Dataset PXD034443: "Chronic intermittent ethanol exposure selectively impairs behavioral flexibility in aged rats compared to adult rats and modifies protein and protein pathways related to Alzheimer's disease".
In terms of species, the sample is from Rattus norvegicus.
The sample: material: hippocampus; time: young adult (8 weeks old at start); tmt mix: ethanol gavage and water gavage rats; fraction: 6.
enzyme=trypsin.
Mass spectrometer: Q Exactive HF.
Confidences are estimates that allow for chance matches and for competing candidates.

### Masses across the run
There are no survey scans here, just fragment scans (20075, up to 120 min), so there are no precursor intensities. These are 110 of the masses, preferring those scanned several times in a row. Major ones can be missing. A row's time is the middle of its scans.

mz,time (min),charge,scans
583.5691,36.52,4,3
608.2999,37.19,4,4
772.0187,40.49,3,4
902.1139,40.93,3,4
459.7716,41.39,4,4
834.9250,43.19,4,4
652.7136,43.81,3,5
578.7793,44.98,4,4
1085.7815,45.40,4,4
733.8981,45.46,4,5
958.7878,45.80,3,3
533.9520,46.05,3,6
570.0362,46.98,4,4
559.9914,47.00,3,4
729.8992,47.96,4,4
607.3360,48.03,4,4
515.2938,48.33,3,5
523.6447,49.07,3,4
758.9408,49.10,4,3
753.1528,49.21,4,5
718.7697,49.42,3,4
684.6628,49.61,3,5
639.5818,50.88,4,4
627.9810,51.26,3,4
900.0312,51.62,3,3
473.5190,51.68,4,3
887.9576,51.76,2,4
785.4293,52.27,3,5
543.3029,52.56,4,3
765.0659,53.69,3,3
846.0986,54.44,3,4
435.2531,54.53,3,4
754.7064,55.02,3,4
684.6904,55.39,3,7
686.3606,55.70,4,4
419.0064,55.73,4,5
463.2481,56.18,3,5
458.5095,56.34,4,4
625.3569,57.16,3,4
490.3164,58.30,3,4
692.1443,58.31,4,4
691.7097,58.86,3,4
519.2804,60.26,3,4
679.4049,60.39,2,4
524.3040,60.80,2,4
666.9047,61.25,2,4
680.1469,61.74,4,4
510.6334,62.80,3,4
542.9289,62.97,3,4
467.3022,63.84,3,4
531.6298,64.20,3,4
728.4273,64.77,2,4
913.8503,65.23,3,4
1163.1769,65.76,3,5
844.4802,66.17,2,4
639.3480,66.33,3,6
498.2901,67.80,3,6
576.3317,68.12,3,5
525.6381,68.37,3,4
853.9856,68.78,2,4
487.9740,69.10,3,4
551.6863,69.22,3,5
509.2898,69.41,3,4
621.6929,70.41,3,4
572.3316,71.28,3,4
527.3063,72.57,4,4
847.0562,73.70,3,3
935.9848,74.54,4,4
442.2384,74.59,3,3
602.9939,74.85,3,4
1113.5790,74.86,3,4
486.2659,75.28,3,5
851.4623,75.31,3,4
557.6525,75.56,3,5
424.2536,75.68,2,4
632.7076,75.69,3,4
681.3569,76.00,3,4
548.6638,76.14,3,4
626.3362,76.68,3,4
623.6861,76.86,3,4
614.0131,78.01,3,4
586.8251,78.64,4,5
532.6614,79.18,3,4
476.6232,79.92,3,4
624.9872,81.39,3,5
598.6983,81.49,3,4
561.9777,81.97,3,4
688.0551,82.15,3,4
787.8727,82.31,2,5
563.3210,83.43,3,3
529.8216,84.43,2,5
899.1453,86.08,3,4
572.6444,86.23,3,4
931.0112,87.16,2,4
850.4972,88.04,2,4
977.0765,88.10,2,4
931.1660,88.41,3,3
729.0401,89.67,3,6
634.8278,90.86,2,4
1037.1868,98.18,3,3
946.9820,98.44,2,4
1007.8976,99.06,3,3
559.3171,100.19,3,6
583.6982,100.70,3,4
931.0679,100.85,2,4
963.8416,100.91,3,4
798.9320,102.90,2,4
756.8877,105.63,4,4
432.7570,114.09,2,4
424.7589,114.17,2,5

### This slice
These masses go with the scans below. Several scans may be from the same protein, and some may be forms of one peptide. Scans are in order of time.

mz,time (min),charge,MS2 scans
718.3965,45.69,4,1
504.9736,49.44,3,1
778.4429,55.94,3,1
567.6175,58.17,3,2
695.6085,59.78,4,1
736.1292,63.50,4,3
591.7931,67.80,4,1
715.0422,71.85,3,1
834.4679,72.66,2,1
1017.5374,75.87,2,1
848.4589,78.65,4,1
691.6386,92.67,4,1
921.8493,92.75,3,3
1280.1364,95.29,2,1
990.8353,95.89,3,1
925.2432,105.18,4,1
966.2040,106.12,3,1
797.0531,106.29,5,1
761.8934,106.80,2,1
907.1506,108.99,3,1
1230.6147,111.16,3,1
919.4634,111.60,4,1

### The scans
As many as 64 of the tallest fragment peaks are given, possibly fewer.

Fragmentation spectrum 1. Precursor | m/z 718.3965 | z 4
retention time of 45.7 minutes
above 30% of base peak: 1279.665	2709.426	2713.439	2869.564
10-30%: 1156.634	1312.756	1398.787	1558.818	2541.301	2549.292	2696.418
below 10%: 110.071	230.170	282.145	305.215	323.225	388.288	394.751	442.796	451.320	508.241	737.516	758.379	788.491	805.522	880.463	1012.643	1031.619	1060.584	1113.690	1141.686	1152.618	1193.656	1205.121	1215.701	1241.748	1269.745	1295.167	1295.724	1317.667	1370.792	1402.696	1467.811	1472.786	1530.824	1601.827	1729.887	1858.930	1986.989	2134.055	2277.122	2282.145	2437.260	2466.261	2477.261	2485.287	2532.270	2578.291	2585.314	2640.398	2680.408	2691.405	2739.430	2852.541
Possible sequences:
1) (tmtpro)-K(tmtpro)FQEQEC(cam)PPSPEPTRK(tmtpro) (0.99)
Source protein: RCG40097 (Rras2, F7ESH4)
Fragment assignments: internal PPS 282.145, intact tag 305.215, y4-NH3^2+ 394.751, b2^2+ 442.796, y1 451.320, internal PPSPE 508.241, b1 737.516, y4-NH3 788.491, y4 805.522, b3 1012.643, y6 1031.619, a4 1113.690, b4 1141.686, y8 1215.701, a5 1241.748, b5 1269.745, y9-NH3 1295.724, y9 1312.756, a6 1370.792, b6 1398.787, y10 1472.786, a7 1530.824, b7 1558.818, y11 1601.827, y12 1729.887, y13 1858.930, y14 1986.989, y15 2134.055

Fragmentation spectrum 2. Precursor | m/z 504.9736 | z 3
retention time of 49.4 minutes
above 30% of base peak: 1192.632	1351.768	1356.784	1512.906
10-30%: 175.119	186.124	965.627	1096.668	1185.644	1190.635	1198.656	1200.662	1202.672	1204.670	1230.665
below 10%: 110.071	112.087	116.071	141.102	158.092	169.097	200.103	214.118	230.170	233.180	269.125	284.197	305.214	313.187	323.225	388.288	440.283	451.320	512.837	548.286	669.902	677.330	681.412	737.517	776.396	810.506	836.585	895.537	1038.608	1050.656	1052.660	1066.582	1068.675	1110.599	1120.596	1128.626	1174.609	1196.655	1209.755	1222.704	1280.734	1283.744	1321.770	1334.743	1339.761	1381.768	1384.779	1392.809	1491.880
Possible sequences:
1) (tmtpro)-K(tmtpro)VEMLER (0.90)
Source protein: IQ motif and Sec7 domain ArfGEF 2 (Iqsec2, A0A8I6GKX8)
Fragment assignments: R-NH3 immonium 112.087, y1-NH3 158.092, y1 175.119, intact tag 305.214, y4 548.286, b6^2+ 669.902, y5 677.330, b1 737.517, y6 776.396, b2 836.585, b3 965.627, a4 1068.675, b4 1096.668, b5 1209.755, b6-NH3 1321.770, precursor 1512.906

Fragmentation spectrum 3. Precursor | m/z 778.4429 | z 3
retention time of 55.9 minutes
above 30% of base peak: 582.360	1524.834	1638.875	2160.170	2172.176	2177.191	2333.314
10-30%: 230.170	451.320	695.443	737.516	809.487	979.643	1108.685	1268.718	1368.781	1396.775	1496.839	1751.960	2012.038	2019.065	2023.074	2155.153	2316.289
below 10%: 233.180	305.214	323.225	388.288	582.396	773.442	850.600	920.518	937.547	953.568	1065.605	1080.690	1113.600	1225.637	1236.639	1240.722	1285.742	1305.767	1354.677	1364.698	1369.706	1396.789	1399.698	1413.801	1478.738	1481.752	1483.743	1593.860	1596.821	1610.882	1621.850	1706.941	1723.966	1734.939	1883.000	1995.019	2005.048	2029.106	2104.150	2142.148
Possible sequences:
1) (tmtpro)-K(tmtpro)IEEC(cam)QQNIMK(tmtpro) (0.99)
Source protein: E3 SUMO-protein ligase RanBP2 (Ranbp2, A0A8I5YC36)
Fragment assignments: intact tag 305.214, y1 451.320, y2 582.360, y3 695.443, b1 737.516, y4 809.487, b2 850.600, y5-NH3 920.518, y5 937.547, b3 979.643, y6 1065.605, a4 1080.690, b4 1108.685, y7 1225.637, a5 1240.722, b5 1268.718, y8 1354.677, a6 1368.781, b6 1396.775, a7 1496.839, b7 1524.834, a8 1610.882, b8-NH3 1621.850, b8 1638.875, a9 1723.966, b9-NH3 1734.939, b9 1751.960, b10 1883.000, precursor 2333.314

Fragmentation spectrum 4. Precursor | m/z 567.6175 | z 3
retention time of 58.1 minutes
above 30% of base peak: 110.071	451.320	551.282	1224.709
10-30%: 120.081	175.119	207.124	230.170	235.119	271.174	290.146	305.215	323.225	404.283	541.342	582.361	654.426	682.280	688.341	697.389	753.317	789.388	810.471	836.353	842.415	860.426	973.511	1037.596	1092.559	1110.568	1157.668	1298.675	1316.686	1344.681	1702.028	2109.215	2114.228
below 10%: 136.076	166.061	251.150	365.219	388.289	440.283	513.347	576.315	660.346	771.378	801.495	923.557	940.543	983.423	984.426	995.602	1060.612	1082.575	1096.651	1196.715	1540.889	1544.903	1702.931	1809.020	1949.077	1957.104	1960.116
Possible sequences:
1) (tmtpro)-VHLFM(ox)AGGYDDR (0.99)
Source protein: Alpha-1,3/1,6-mannosyltransferase ALG2 (Alg2, A6KJG8)
Fragment assignments: H immonium 110.071, F immonium 120.081, Y immonium 136.076, y1 175.119, b2^2+ 271.174, y2 290.146, intact tag 305.215, b1 404.283, a2 513.347, b2 541.342, b3 654.426, y6 682.280, y7 753.317, b4 801.495, y8-CH4SO 836.353, y9-CH4SO 983.423

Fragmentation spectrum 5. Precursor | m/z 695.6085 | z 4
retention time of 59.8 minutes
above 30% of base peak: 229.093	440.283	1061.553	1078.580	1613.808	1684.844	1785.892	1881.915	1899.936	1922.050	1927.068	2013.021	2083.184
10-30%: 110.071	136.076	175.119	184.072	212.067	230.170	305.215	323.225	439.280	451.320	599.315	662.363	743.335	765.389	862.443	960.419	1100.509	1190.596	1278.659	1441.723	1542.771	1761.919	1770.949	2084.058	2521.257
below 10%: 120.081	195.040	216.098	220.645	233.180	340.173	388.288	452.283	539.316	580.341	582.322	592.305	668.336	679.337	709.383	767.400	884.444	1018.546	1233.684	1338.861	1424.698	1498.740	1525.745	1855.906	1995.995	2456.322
Possible sequences:
1) (tmtpro)-NNYALNTAATYAEPYRPVQYR (0.98)
Source protein: Plakophilin 4 (Pkp4, F1M2K6)
Fragment assignments: Y immonium 136.076, y1 175.119, internal NT 216.098, intact tag 305.215, y5 662.363, b3-NH3 679.337, b4 767.400, y15-H2O^2+ 884.444, y8-NH3 1061.553, y8 1078.580, y9-NH3 1190.596, y10 1278.659, y11-NH3 1424.698, y11 1441.723, y12-NH3 1525.745, y12 1542.771, y13 1613.808, y14 1684.844, y15 1785.892, y16-H2O 1881.915, y16 1899.936, y17-NH3 1995.995, y17 2013.021, y18 2084.058

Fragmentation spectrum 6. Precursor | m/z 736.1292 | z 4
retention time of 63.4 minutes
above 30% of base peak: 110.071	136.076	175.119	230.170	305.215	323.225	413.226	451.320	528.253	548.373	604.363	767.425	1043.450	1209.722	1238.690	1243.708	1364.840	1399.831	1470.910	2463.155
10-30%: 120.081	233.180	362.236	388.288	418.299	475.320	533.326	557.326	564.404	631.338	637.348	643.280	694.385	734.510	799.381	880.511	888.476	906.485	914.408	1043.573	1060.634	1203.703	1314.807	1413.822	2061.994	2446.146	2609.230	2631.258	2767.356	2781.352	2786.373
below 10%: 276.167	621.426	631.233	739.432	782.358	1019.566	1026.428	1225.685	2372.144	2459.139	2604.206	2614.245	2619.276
Possible sequences: not identified

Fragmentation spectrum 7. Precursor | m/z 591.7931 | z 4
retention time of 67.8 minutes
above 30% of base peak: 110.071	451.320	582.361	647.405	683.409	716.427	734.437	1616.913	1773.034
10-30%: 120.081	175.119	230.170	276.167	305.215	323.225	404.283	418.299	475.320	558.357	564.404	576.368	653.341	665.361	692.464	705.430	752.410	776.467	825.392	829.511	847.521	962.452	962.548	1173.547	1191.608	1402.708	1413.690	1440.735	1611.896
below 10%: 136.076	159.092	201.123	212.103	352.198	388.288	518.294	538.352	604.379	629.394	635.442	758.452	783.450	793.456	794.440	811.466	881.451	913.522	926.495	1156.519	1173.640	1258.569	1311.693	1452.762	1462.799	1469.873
Possible sequences:
1) (tmtpro)-IWTAHYDPNHC(cam)FIETR (0.99)
Source protein: Alpha-1,3/1,6-mannosyltransferase ALG2 (Alg2, A6KJG8)
Fragment assignments: H immonium 110.071, F immonium 120.081, Y immonium 136.076, W immonium 159.092, y1 175.119, y2 276.167, intact tag 305.215, b1 418.299, y4 518.294, b2 604.379, y5 665.361, b3 705.430, b4-H2O 758.452, b4 776.467, y6 825.392, b5 913.522, y7 962.452, y9-NH3 1156.519, y9 1173.547, b7 1191.608, b9 1402.708

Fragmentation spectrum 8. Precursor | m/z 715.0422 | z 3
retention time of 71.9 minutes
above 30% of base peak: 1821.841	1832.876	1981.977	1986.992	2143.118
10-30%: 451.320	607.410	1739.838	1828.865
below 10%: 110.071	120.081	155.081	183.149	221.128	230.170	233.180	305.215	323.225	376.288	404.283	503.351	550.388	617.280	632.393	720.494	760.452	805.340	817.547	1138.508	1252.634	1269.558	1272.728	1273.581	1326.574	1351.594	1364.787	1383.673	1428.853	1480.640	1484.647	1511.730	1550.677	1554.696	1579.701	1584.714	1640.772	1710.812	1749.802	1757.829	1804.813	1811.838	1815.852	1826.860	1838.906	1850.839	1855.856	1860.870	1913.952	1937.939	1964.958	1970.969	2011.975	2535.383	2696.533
Possible sequences:
1) TFC(cam)IPHGGGGPGMGPIGVK(tmtpro) (0.90)
Source protein: Glycine cleavage system P protein (Gldc, A0A8I6AWV3)
Fragment assignments: H immonium 110.071, F immonium 120.081, a2 221.128, intact tag 305.215, y1 451.320, y2 550.388, y3 607.410, y4 720.494, y5 817.547, b12 1138.508, b13 1269.558, b14 1326.574, precursor 2143.118

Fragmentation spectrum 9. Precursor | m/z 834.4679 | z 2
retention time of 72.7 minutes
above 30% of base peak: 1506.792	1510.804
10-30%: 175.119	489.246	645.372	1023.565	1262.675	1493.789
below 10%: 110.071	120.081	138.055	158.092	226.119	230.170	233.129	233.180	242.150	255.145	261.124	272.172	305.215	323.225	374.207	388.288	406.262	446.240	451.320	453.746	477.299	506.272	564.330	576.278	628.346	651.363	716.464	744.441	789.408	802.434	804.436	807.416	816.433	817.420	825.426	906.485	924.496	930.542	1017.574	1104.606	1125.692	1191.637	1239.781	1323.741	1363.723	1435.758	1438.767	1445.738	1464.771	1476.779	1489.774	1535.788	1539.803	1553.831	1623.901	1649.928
Possible sequences:
1) (tmtpro)-TASSSSVVPYLPR (0.99)
Source protein: Tyrosine-protein kinase (Abl2, F1M0N1)
Fragment assignments: y1-NH3 158.092, y1 175.119, y2-NH3 255.145, y2 272.172, intact tag 305.215, internal PYL 374.207, b1 406.262, b2 477.299, b3 564.330, y5-NH3 628.346, y5 645.372, b4 651.363, y6 744.441, b6-H2O 807.416, b6 825.426, b7-H2O 906.485, b7 924.496, y8 930.542, y9 1017.574, b8 1023.565, y10 1104.606, y11 1191.637, y12 1262.675

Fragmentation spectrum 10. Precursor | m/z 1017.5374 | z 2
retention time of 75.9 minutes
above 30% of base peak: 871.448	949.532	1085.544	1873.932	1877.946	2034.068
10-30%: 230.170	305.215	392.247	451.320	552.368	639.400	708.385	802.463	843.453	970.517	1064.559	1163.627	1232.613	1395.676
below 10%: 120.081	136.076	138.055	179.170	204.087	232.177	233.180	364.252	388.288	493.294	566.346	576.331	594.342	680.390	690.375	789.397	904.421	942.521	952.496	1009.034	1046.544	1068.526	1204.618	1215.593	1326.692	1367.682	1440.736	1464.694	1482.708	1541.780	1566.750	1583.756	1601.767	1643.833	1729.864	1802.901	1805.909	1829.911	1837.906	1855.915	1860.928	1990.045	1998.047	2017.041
Possible sequences:
1) (tmtpro)-STTNYVDFYSTK(tmtpro) (0.99)
Source protein: Plakophilin 4 (Pkp4, F1M2K6)
Fragment assignments: F immonium 120.081, Y immonium 136.076, intact tag 305.215, a1 364.252, b1 392.247, y1 451.320, b2 493.294, y2 552.368, a3 566.346, b3-H2O 576.331, b3 594.342, y3 639.400, a4 680.390, b4-H2O 690.375, b4 708.385, y4 802.463, a5 843.453, b5 871.448, a6 942.521, y5 949.532, b6 970.517, y6-H2O 1046.544, y6 1064.559, b7-NH3 1068.526, b7 1085.544, y7 1163.627, a8 1204.618, b8-NH3 1215.593, b8 1232.613, y8 1326.692, a9 1367.682, b9 1395.676, y9 1440.736, b10-H2O 1464.694, b10 1482.708, y10 1541.780, b11 1583.756, precursor 2034.068

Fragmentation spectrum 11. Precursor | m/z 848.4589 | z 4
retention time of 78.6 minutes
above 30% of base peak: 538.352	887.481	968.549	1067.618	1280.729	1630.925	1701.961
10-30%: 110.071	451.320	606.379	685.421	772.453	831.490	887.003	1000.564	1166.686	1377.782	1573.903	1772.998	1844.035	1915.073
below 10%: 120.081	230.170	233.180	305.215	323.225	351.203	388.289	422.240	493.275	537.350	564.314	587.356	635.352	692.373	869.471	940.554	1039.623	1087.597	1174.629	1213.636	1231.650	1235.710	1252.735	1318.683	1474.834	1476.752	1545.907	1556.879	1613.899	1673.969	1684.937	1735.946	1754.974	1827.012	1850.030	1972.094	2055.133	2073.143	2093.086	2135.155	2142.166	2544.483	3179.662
Possible sequences:
1) (tmtpro)-TSLPQHVVNPPVGAAAAGTSGSSLDSFSK(tmtpro) (0.99)
Source protein: Proline-rich transmembrane protein 3 (Prrt3, D3ZWQ0)
Fragment assignments: H immonium 110.071, F immonium 120.081, intact tag 305.215, internal PPVG 351.203, internal PPVGA 422.240, y1 451.320, internal PPVGAA 493.275, y2 538.352, b3 606.379, y3 685.421, y4 772.453, b5 831.490, y5-H2O 869.471, b15^2+ 887.003, y5 887.481, a6 940.554, b6 968.549, y6 1000.564, a7 1039.623, b7 1067.618, y7 1087.597, b8 1166.686, y8 1174.629, y9-H2O 1213.636, y9 1231.650, a9 1252.735, b9 1280.729, y10 1318.683, b10 1377.782, b11 1474.834, y12 1476.752, a12 1545.907, b12-NH3 1556.879, b12 1573.903, b13-NH3 1613.899, b13 1630.925, a14 1673.969, b14-NH3 1684.937, b14 1701.961, b15-H2O 1754.974, b15 1772.998, b16-NH3 1827.012, b16 1844.035, b17 1915.073, b18 1972.094, b19-H2O 2055.133, b19 2073.143, y20-H2O 2093.086, b20-H2O 2142.166

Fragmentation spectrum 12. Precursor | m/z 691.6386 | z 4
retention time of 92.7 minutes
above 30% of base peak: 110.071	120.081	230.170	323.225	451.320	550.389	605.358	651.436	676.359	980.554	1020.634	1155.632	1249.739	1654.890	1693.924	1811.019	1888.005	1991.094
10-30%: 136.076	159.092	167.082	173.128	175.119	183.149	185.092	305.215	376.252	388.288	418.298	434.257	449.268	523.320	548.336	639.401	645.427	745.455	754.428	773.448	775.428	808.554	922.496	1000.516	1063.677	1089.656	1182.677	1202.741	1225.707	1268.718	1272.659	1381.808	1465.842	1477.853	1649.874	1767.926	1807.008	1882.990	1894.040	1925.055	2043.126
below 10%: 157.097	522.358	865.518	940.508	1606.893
Possible sequences:
1) (tmtpro)-GSVGPAPSLSELDLRPPSPINLSR (0.99)
Source protein: Proline-rich transmembrane protein 3 (Prrt3, D3ZWQ0)
Fragment assignments: y1 175.119, intact tag 305.215, b2 449.268, b3 548.336, b4 605.358, a6 745.455, b6 773.448, y9 980.554, y11 1249.739, y13 1477.853, y14 1606.893, y15 1693.924, y16 1807.008, y17 1894.040, y18 1991.094

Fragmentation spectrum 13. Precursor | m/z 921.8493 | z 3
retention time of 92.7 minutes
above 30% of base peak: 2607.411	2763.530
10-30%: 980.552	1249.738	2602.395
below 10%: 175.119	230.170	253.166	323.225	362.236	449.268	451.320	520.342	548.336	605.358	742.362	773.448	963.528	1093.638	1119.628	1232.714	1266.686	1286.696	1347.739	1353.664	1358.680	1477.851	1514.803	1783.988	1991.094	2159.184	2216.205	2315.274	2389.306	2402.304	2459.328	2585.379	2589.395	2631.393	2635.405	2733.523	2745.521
Same neutral mass as scan 12, in a different charge state and at about the same time. The peaks in common include scan 12's b3, b4, b6, y1, y9, y11, y13 and y18.
Possible sequences:
1) (tmtpro)-GSVGPAPSLSELDLRPPSPINLSR (0.90)
Source protein: Proline-rich transmembrane protein 3 (Prrt3, D3ZWQ0)
Fragment assignments: y1 175.119, b1 362.236, b2 449.268, a3 520.342, b3 548.336, b4 605.358, b6 773.448, y9-NH3 963.528, y9 980.552, y10-NH3 1119.628, y11-NH3 1232.714, y11 1249.738, b11 1286.696, y12-NH3 1347.739, y13 1477.851, b13 1514.803, b15 1783.988, y18 1991.094, y20 2159.184, y21 2216.205, y22 2315.274, b21 2389.306, y23 2402.304, precursor 2763.530

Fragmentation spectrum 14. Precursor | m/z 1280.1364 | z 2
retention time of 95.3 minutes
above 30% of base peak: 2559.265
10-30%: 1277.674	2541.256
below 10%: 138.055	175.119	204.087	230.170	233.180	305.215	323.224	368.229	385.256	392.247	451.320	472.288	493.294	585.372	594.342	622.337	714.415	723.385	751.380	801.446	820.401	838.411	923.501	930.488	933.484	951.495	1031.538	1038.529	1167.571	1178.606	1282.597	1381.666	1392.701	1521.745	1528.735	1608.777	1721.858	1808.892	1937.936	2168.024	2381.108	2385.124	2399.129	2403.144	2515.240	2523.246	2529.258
Possible sequences:
1) (tmtpro)-STEESLSEDVFTESELSPIR (0.99)
Source protein: Oxidation resistance protein 1 (Oxr1, Q4V8B0)
Fragment assignments: y1 175.119, intact tag 305.215, y3-NH3 368.229, y3 385.256, b1 392.247, y4 472.288, b2 493.294, y5 585.372, a3 594.342, b3 622.337, y6 714.415, a4 723.385, b4 751.380, y7 801.446, b5-H2O 820.401, b5 838.411, a6 923.501, y8 930.488, b6-H2O 933.484, b6 951.495, y9 1031.538, b7 1038.529, b8 1167.571, y10 1178.606, y11 1277.674, b9 1282.597, b10 1381.666, y12 1392.701, y13 1521.745, b11 1528.735, y14 1608.777, y15 1721.858, y16 1808.892, y17 1937.936, y19 2168.024, precursor 2559.265

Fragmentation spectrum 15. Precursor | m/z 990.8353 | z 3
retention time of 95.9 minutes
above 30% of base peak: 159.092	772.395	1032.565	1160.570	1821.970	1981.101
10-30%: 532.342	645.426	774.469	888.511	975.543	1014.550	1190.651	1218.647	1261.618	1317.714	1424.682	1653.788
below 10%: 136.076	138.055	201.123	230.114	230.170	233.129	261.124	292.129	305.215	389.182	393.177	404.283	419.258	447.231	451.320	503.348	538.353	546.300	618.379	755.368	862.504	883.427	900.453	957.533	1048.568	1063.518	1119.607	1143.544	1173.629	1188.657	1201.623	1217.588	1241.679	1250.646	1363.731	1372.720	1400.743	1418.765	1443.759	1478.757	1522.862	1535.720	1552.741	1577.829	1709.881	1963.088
Possible sequences:
1) (tmtpro)-NLLENSGWVTQYTPYQPEVSQGR (0.99)
Source protein: Glycine cleavage system P protein (Gldc, A0A8I6AWV3)
Fragment assignments: Y immonium 136.076, W immonium 159.092, internal VT 201.123, internal TQ 230.114, internal PY-CO 233.129, internal PY 261.124, internal QY 292.129, intact tag 305.215, internal PYQ 389.182, internal TQY 393.177, b1 419.258, y4 447.231, b2 532.342, y5 546.300, b3 645.426, y7-NH3 755.368, y7 772.395, b4 774.469, y8-NH3 883.427, b5 888.511, y8 900.453, b6-H2O 957.533, b6 975.543, b7-H2O 1014.550, b7 1032.565, y9 1063.518, y10-NH3 1143.544, y10 1160.570, a8 1190.651, b8-NH3 1201.623, b8 1218.647, y11 1261.618, b9 1317.714, b10-H2O 1400.743, b10 1418.765, y12 1424.682, y13-NH3 1535.720, y13 1552.741, y14 1653.788, b12 1709.881

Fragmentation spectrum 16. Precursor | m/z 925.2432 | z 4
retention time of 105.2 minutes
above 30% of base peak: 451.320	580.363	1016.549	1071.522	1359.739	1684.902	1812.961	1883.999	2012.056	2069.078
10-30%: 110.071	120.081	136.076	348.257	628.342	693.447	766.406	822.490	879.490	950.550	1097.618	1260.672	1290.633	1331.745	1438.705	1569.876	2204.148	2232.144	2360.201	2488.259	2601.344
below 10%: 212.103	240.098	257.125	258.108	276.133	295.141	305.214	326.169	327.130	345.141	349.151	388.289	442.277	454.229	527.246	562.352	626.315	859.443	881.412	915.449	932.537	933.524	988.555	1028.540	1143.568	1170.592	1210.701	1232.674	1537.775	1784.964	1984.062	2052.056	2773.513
Possible sequences:
1) (tmtpro)-EFANIHPFVPLDQAQGYQQLFQELEK(tmtpro) (0.99)
Source protein: Glycine cleavage system P protein (Gldc, A0A8I6AWV3)
Fragment assignments: H immonium 110.071, F immonium 120.081, Y immonium 136.076, internal QE-H2O 240.098, internal QQ 257.125, internal QE 258.108, internal FQ 276.133, intact tag 305.214, internal PLD 326.169, internal QGY 349.151, y1 451.320, internal PLDQ 454.229, y2-H2O 562.352, y2 580.363, y3 693.447, b4 766.406, y4 822.490, b5 879.490, y5-H2O 932.537, y5-NH3 933.524, y5 950.550, a6 988.555, b6 1016.549, y6 1097.618, y7 1210.701, a8 1232.674, b8 1260.672, a9 1331.745, b9 1359.739, b11 1569.876, b12 1684.902, a13 1784.964, b13 1812.961, b14 1883.999, a15 1984.062, b15 2012.056, b16-NH3 2052.056, b16 2069.078, a17 2204.148, b17 2232.144, b18 2360.201, b19 2488.259, b20 2601.344

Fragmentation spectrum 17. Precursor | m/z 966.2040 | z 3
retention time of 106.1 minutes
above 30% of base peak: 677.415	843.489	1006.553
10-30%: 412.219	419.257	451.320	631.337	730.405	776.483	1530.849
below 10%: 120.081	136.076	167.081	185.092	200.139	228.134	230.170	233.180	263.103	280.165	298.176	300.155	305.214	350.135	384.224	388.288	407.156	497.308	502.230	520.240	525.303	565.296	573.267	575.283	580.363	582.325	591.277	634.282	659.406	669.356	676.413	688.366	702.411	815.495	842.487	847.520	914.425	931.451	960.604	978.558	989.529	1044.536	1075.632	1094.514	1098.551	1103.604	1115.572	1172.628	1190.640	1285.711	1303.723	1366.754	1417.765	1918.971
Possible sequences:
1) (tmtpro)-NPDVLYPSLNIGSFDLAVPEK(tmtpro) (0.99)
Source protein: Alpha-1,3/1,6-mannosyltransferase ALG2 (Alg2, A6KJG8)
Fragment assignments: F immonium 120.081, Y immonium 136.076, internal PS-H2O 167.081, internal PS 185.092, internal LN-CO 200.139, internal LN 228.134, internal FD 263.103, internal PSL-H2O 280.165, internal PSL 298.176, internal DLA 300.155, intact tag 305.214, internal SFD 350.135, internal GSFD 407.156, internal PSLN 412.219, b1 419.257, y1 451.320, internal PSLNI 525.303, y2 580.363, internal PSLNIG 582.325, b3 631.337, y3-H2O 659.406, y3 677.415, a4 702.411, b4 730.405, y4 776.483, a5 815.495, b5 843.489, y5 847.520, y6 960.604, a6 978.558, b6-NH3 989.529, b6 1006.553, y7 1075.632, b7 1103.604, b8-H2O 1172.628, b8 1190.640, b9-H2O 1285.711, b9 1303.723, y10 1366.754, b10 1417.765, b11 1530.849, b15-H2O 1918.971

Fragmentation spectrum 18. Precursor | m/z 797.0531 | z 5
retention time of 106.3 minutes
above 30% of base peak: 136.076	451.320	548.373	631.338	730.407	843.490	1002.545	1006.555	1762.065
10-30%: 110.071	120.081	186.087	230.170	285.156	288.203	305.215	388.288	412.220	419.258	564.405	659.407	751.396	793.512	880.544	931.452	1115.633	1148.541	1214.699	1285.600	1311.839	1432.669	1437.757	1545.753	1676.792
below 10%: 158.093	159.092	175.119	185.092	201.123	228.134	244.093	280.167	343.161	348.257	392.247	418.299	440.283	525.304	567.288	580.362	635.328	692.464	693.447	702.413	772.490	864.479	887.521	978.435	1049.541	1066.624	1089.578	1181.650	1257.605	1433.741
Relative to scan 17, this peptide measures about 1084.64 Da heavier. Recurring here: that scan's b1, b3, b4, b5, b6 and y1. Moved by the same mass: that scan's y3 to 1762.065 (y10 here).
Possible sequences:
1) (tmtpro)-NPDVLYPSLNIGSFDLAVPEK(tmtpro)IDDLVPK(tmtpro) (0.90)
Source protein: Alpha-1,3/1,6-mannosyltransferase ALG2 (Alg2, A6KJG8)
Fragment assignments: F immonium 120.081, Y immonium 136.076, internal PS 185.092, internal SL 201.123, internal LN 228.134, internal NIG 285.156, intact tag 305.215, internal PSLN 412.220, b1 419.258, y1 451.320, internal PSLNI 525.304, y2 548.373, b3 631.338, internal PEK(tmtpro) 659.407, a4 702.413, b4 730.407, internal PEK(tmtpro)I 772.490, b5 843.490, internal PEK(tmtpro)ID 887.521, internal PEK(tmtpro)IDD 1002.545, b6 1006.555, y10 1762.065

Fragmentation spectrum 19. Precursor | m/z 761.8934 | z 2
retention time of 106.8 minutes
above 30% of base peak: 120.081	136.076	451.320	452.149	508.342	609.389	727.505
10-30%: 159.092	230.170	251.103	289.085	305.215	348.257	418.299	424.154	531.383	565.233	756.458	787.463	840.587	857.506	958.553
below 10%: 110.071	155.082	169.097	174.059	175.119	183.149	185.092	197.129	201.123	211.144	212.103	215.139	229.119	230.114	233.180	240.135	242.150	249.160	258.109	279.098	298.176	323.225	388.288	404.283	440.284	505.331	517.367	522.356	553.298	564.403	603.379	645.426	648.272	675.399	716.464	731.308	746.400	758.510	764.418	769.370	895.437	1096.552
Possible sequences:
1) (ac)-MDYLTTFTGK(tmtpro) (0.99)
Source protein: Oxidation resistance protein 1 (Oxr1, Q4V8B0)
Fragment assignments: F immonium 120.081, Y immonium 136.076, b1 174.059, internal LT-H2O 197.129, internal LT 215.139, internal DY-CO 251.103, internal DY 279.098, b2 289.085, intact tag 305.215, a3 424.154, y1 451.320, b3 452.149, y2 508.342, b4 565.233, y3 609.389, b5-H2O 648.272, y4 756.458, y5 857.506, y6 958.553

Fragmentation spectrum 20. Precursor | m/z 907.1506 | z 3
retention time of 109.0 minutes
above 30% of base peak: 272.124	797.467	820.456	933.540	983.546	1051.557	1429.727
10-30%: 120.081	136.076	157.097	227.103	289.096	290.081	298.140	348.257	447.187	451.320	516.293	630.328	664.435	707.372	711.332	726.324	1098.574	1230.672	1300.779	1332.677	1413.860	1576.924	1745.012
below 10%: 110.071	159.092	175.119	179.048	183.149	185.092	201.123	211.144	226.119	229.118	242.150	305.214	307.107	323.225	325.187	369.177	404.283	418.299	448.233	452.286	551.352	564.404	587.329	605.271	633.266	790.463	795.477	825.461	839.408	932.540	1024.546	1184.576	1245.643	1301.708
Possible sequences:
1) (tmtpro)-IC(cam)ELLPEAAINDVYLAPLLQC(cam) (0.90)
Source protein: Importin subunit beta-1 (Kpnb1, P52296)
Fragment assignments: Y immonium 136.076, y1 179.048, internal EAA 272.124, y2-H2O 289.096, y2-NH3 290.081, internal PEA 298.140, intact tag 305.214, y2 307.107, internal PEAA 369.177, b1 418.299, internal PLLQ 452.286, y5 630.328, b3 707.372, b4 820.456, b5 933.540, b8 1230.672, b9 1301.708

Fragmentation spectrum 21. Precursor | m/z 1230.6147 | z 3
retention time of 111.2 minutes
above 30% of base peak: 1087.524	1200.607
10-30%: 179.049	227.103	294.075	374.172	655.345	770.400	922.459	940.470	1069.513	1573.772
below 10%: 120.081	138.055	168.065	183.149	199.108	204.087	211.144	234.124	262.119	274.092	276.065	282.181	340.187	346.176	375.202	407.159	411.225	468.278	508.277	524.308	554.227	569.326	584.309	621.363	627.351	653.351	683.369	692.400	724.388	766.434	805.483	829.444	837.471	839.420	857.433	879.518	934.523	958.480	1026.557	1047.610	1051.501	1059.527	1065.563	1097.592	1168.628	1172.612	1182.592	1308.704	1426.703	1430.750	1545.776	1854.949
Possible sequences:
1) (tmtpro)-YTNSSTEIPEFPTAPEIALELLMAVNFLDC(cam) (0.60)
2) (tmtpro)-YTNSSTEIPEFPIAPEIALELLM(ox)AANFLDC(cam) (0.25)
More than one peptide fits the precursor and some of the fragments.
Fragment assignments under the best match: F immonium 120.081, y1 179.049, internal IP-CO 183.149, internal PT 199.108, internal IP 211.144, internal PE 227.103, internal NF-CO 234.124, internal NF 262.119, y2-H2O 276.065, y2 294.075, internal EIP 340.187, internal FPT 346.176, internal PEF 374.172, internal NFL 375.202, y3 407.159, internal APEI 411.225, b1 468.278, internal PEIAL 524.308, y4 554.227, b2 569.326, internal PEIALE 653.351, b3 683.369, b4 770.400, a5 829.444, b5-H2O 839.420, b5 857.433, b6-H2O 940.470, b6 958.480, a7 1059.527, b7-H2O 1069.513, b7 1087.524, a8 1172.612, b8-H2O 1182.592, b8 1200.607, b10 1426.703, a11 1545.776, b11 1573.772

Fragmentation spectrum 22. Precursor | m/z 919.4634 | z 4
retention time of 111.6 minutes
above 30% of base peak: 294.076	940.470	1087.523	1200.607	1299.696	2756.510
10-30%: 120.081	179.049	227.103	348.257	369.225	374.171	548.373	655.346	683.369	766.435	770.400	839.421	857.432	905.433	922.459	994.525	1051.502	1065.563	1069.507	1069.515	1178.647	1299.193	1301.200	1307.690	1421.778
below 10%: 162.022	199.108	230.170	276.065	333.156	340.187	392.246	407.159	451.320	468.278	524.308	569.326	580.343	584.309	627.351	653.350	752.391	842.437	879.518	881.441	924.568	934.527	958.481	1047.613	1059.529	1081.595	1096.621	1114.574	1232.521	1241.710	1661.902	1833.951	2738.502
Possible sequences:
1) (tmtpro)-YTNSSTEIPEFPIAPEIALELLMAANFLDC(cam) via the M+1 peak (0.85)
Source protein: Elongin-C (Eloc, P83941)
Fragment assignments: F immonium 120.081, y1 179.049, y2-H2O 276.065, y2 294.076, internal ANF 333.156, internal EIP 340.187, internal PEF 374.171, y3 407.159, b1 468.278, internal PEIAL 524.308, b2 569.326, internal PEFPI 584.309, internal PEIALE 653.350, internal PEFPIA 655.346, b3 683.369, b4-H2O 752.391, b4 770.400, b5-H2O 839.421, b5 857.432, b6-H2O 940.470, b6 958.481, a7 1059.529, b7-H2O 1069.515, b7 1087.523, b8 1200.607

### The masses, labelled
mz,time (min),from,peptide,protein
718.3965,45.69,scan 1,(tmtpro)-K(tmtpro)FQEQEC(cam)PPSPEPTRK(tmtpro),Rras2
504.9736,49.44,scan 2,(tmtpro)-K(tmtpro)VEMLER,Iqsec2
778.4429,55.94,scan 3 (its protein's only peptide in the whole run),(tmtpro)-K(tmtpro)IEEC(cam)QQNIMK(tmtpro),Ranbp2 (rests on one peptide)
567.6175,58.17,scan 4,(tmtpro)-VHLFM(ox)AGGYDDR,Alg2
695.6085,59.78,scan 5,(tmtpro)-NNYALNTAATYAEPYRPVQYR,Pkp4
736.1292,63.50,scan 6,unknown,-
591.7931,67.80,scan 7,(tmtpro)-IWTAHYDPNHC(cam)FIETR,Alg2
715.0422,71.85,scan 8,TFC(cam)IPHGGGGPGMGPIGVK(tmtpro),Gldc
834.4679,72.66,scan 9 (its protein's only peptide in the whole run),(tmtpro)-TASSSSVVPYLPR,Abl2 (rests on one peptide)
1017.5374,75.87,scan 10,(tmtpro)-STTNYVDFYSTK(tmtpro),Pkp4
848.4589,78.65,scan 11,(tmtpro)-TSLPQHVVNPPVGAAAAGTSGSSLDSFSK(tmtpro),Prrt3
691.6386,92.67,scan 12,(tmtpro)-GSVGPAPSLSELDLRPPSPINLSR,Prrt3
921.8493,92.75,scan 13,(tmtpro)-GSVGPAPSLSELDLRPPSPINLSR,Prrt3
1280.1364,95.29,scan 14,(tmtpro)-STEESLSEDVFTESELSPIR,Oxr1
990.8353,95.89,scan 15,(tmtpro)-NLLENSGWVTQYTPYQPEVSQGR,Gldc
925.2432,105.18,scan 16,(tmtpro)-EFANIHPFVPLDQAQGYQQLFQELEK(tmtpro),Gldc
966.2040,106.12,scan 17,(tmtpro)-NPDVLYPSLNIGSFDLAVPEK(tmtpro),Alg2
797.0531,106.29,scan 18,(tmtpro)-NPDVLYPSLNIGSFDLAVPEK(tmtpro)IDDLVPK(tmtpro),Alg2
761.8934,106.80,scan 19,(ac)-MDYLTTFTGK(tmtpro),Oxr1
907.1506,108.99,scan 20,(tmtpro)-IC(cam)ELLPEAAINDVYLAPLLQC(cam),Kpnb1
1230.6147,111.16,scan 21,(tmtpro)-YTNSSTEIPEFPTAPEIALELLMAVNFLDC(cam) (uncertain),-
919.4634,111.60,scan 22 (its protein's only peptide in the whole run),(tmtpro)-YTNSSTEIPEFPIAPEIALELLMAANFLDC(cam) via the M+1 peak,Eloc (rests on one peptide)

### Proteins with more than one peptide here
- Scans 4, 7, 17 and 18: 4 peptides of Alpha-1,3/1,6-mannosyltransferase ALG2 (Alg2, A6KJG8). These scans cover residues 49-64, 195-222 and 262-273 of its 415 residues.
- Scans 5 and 10: 2 peptides of Plakophilin 4 (Pkp4, F1M2K6). These scans cover residues 423-443 and 1118-1129 of its 1146 residues.
- Scans 8, 15 and 16: 3 peptides of Glycine cleavage system P protein (Gldc, A0A8I6AWV3). These scans cover residues 154-176, 567-592 and 747-765 of its 1012 residues.
- Scans 11, 12 and 13: 2 peptides of Proline-rich transmembrane protein 3 (Prrt3, D3ZWQ0). These scans cover residues 787-810 and 878-906 of its 978 residues.
- Scans 14 and 19: 2 peptides of Oxidation resistance protein 1 (Oxr1, Q4V8B0). These scans cover residues 1-10 and 323-342 of its 839 residues.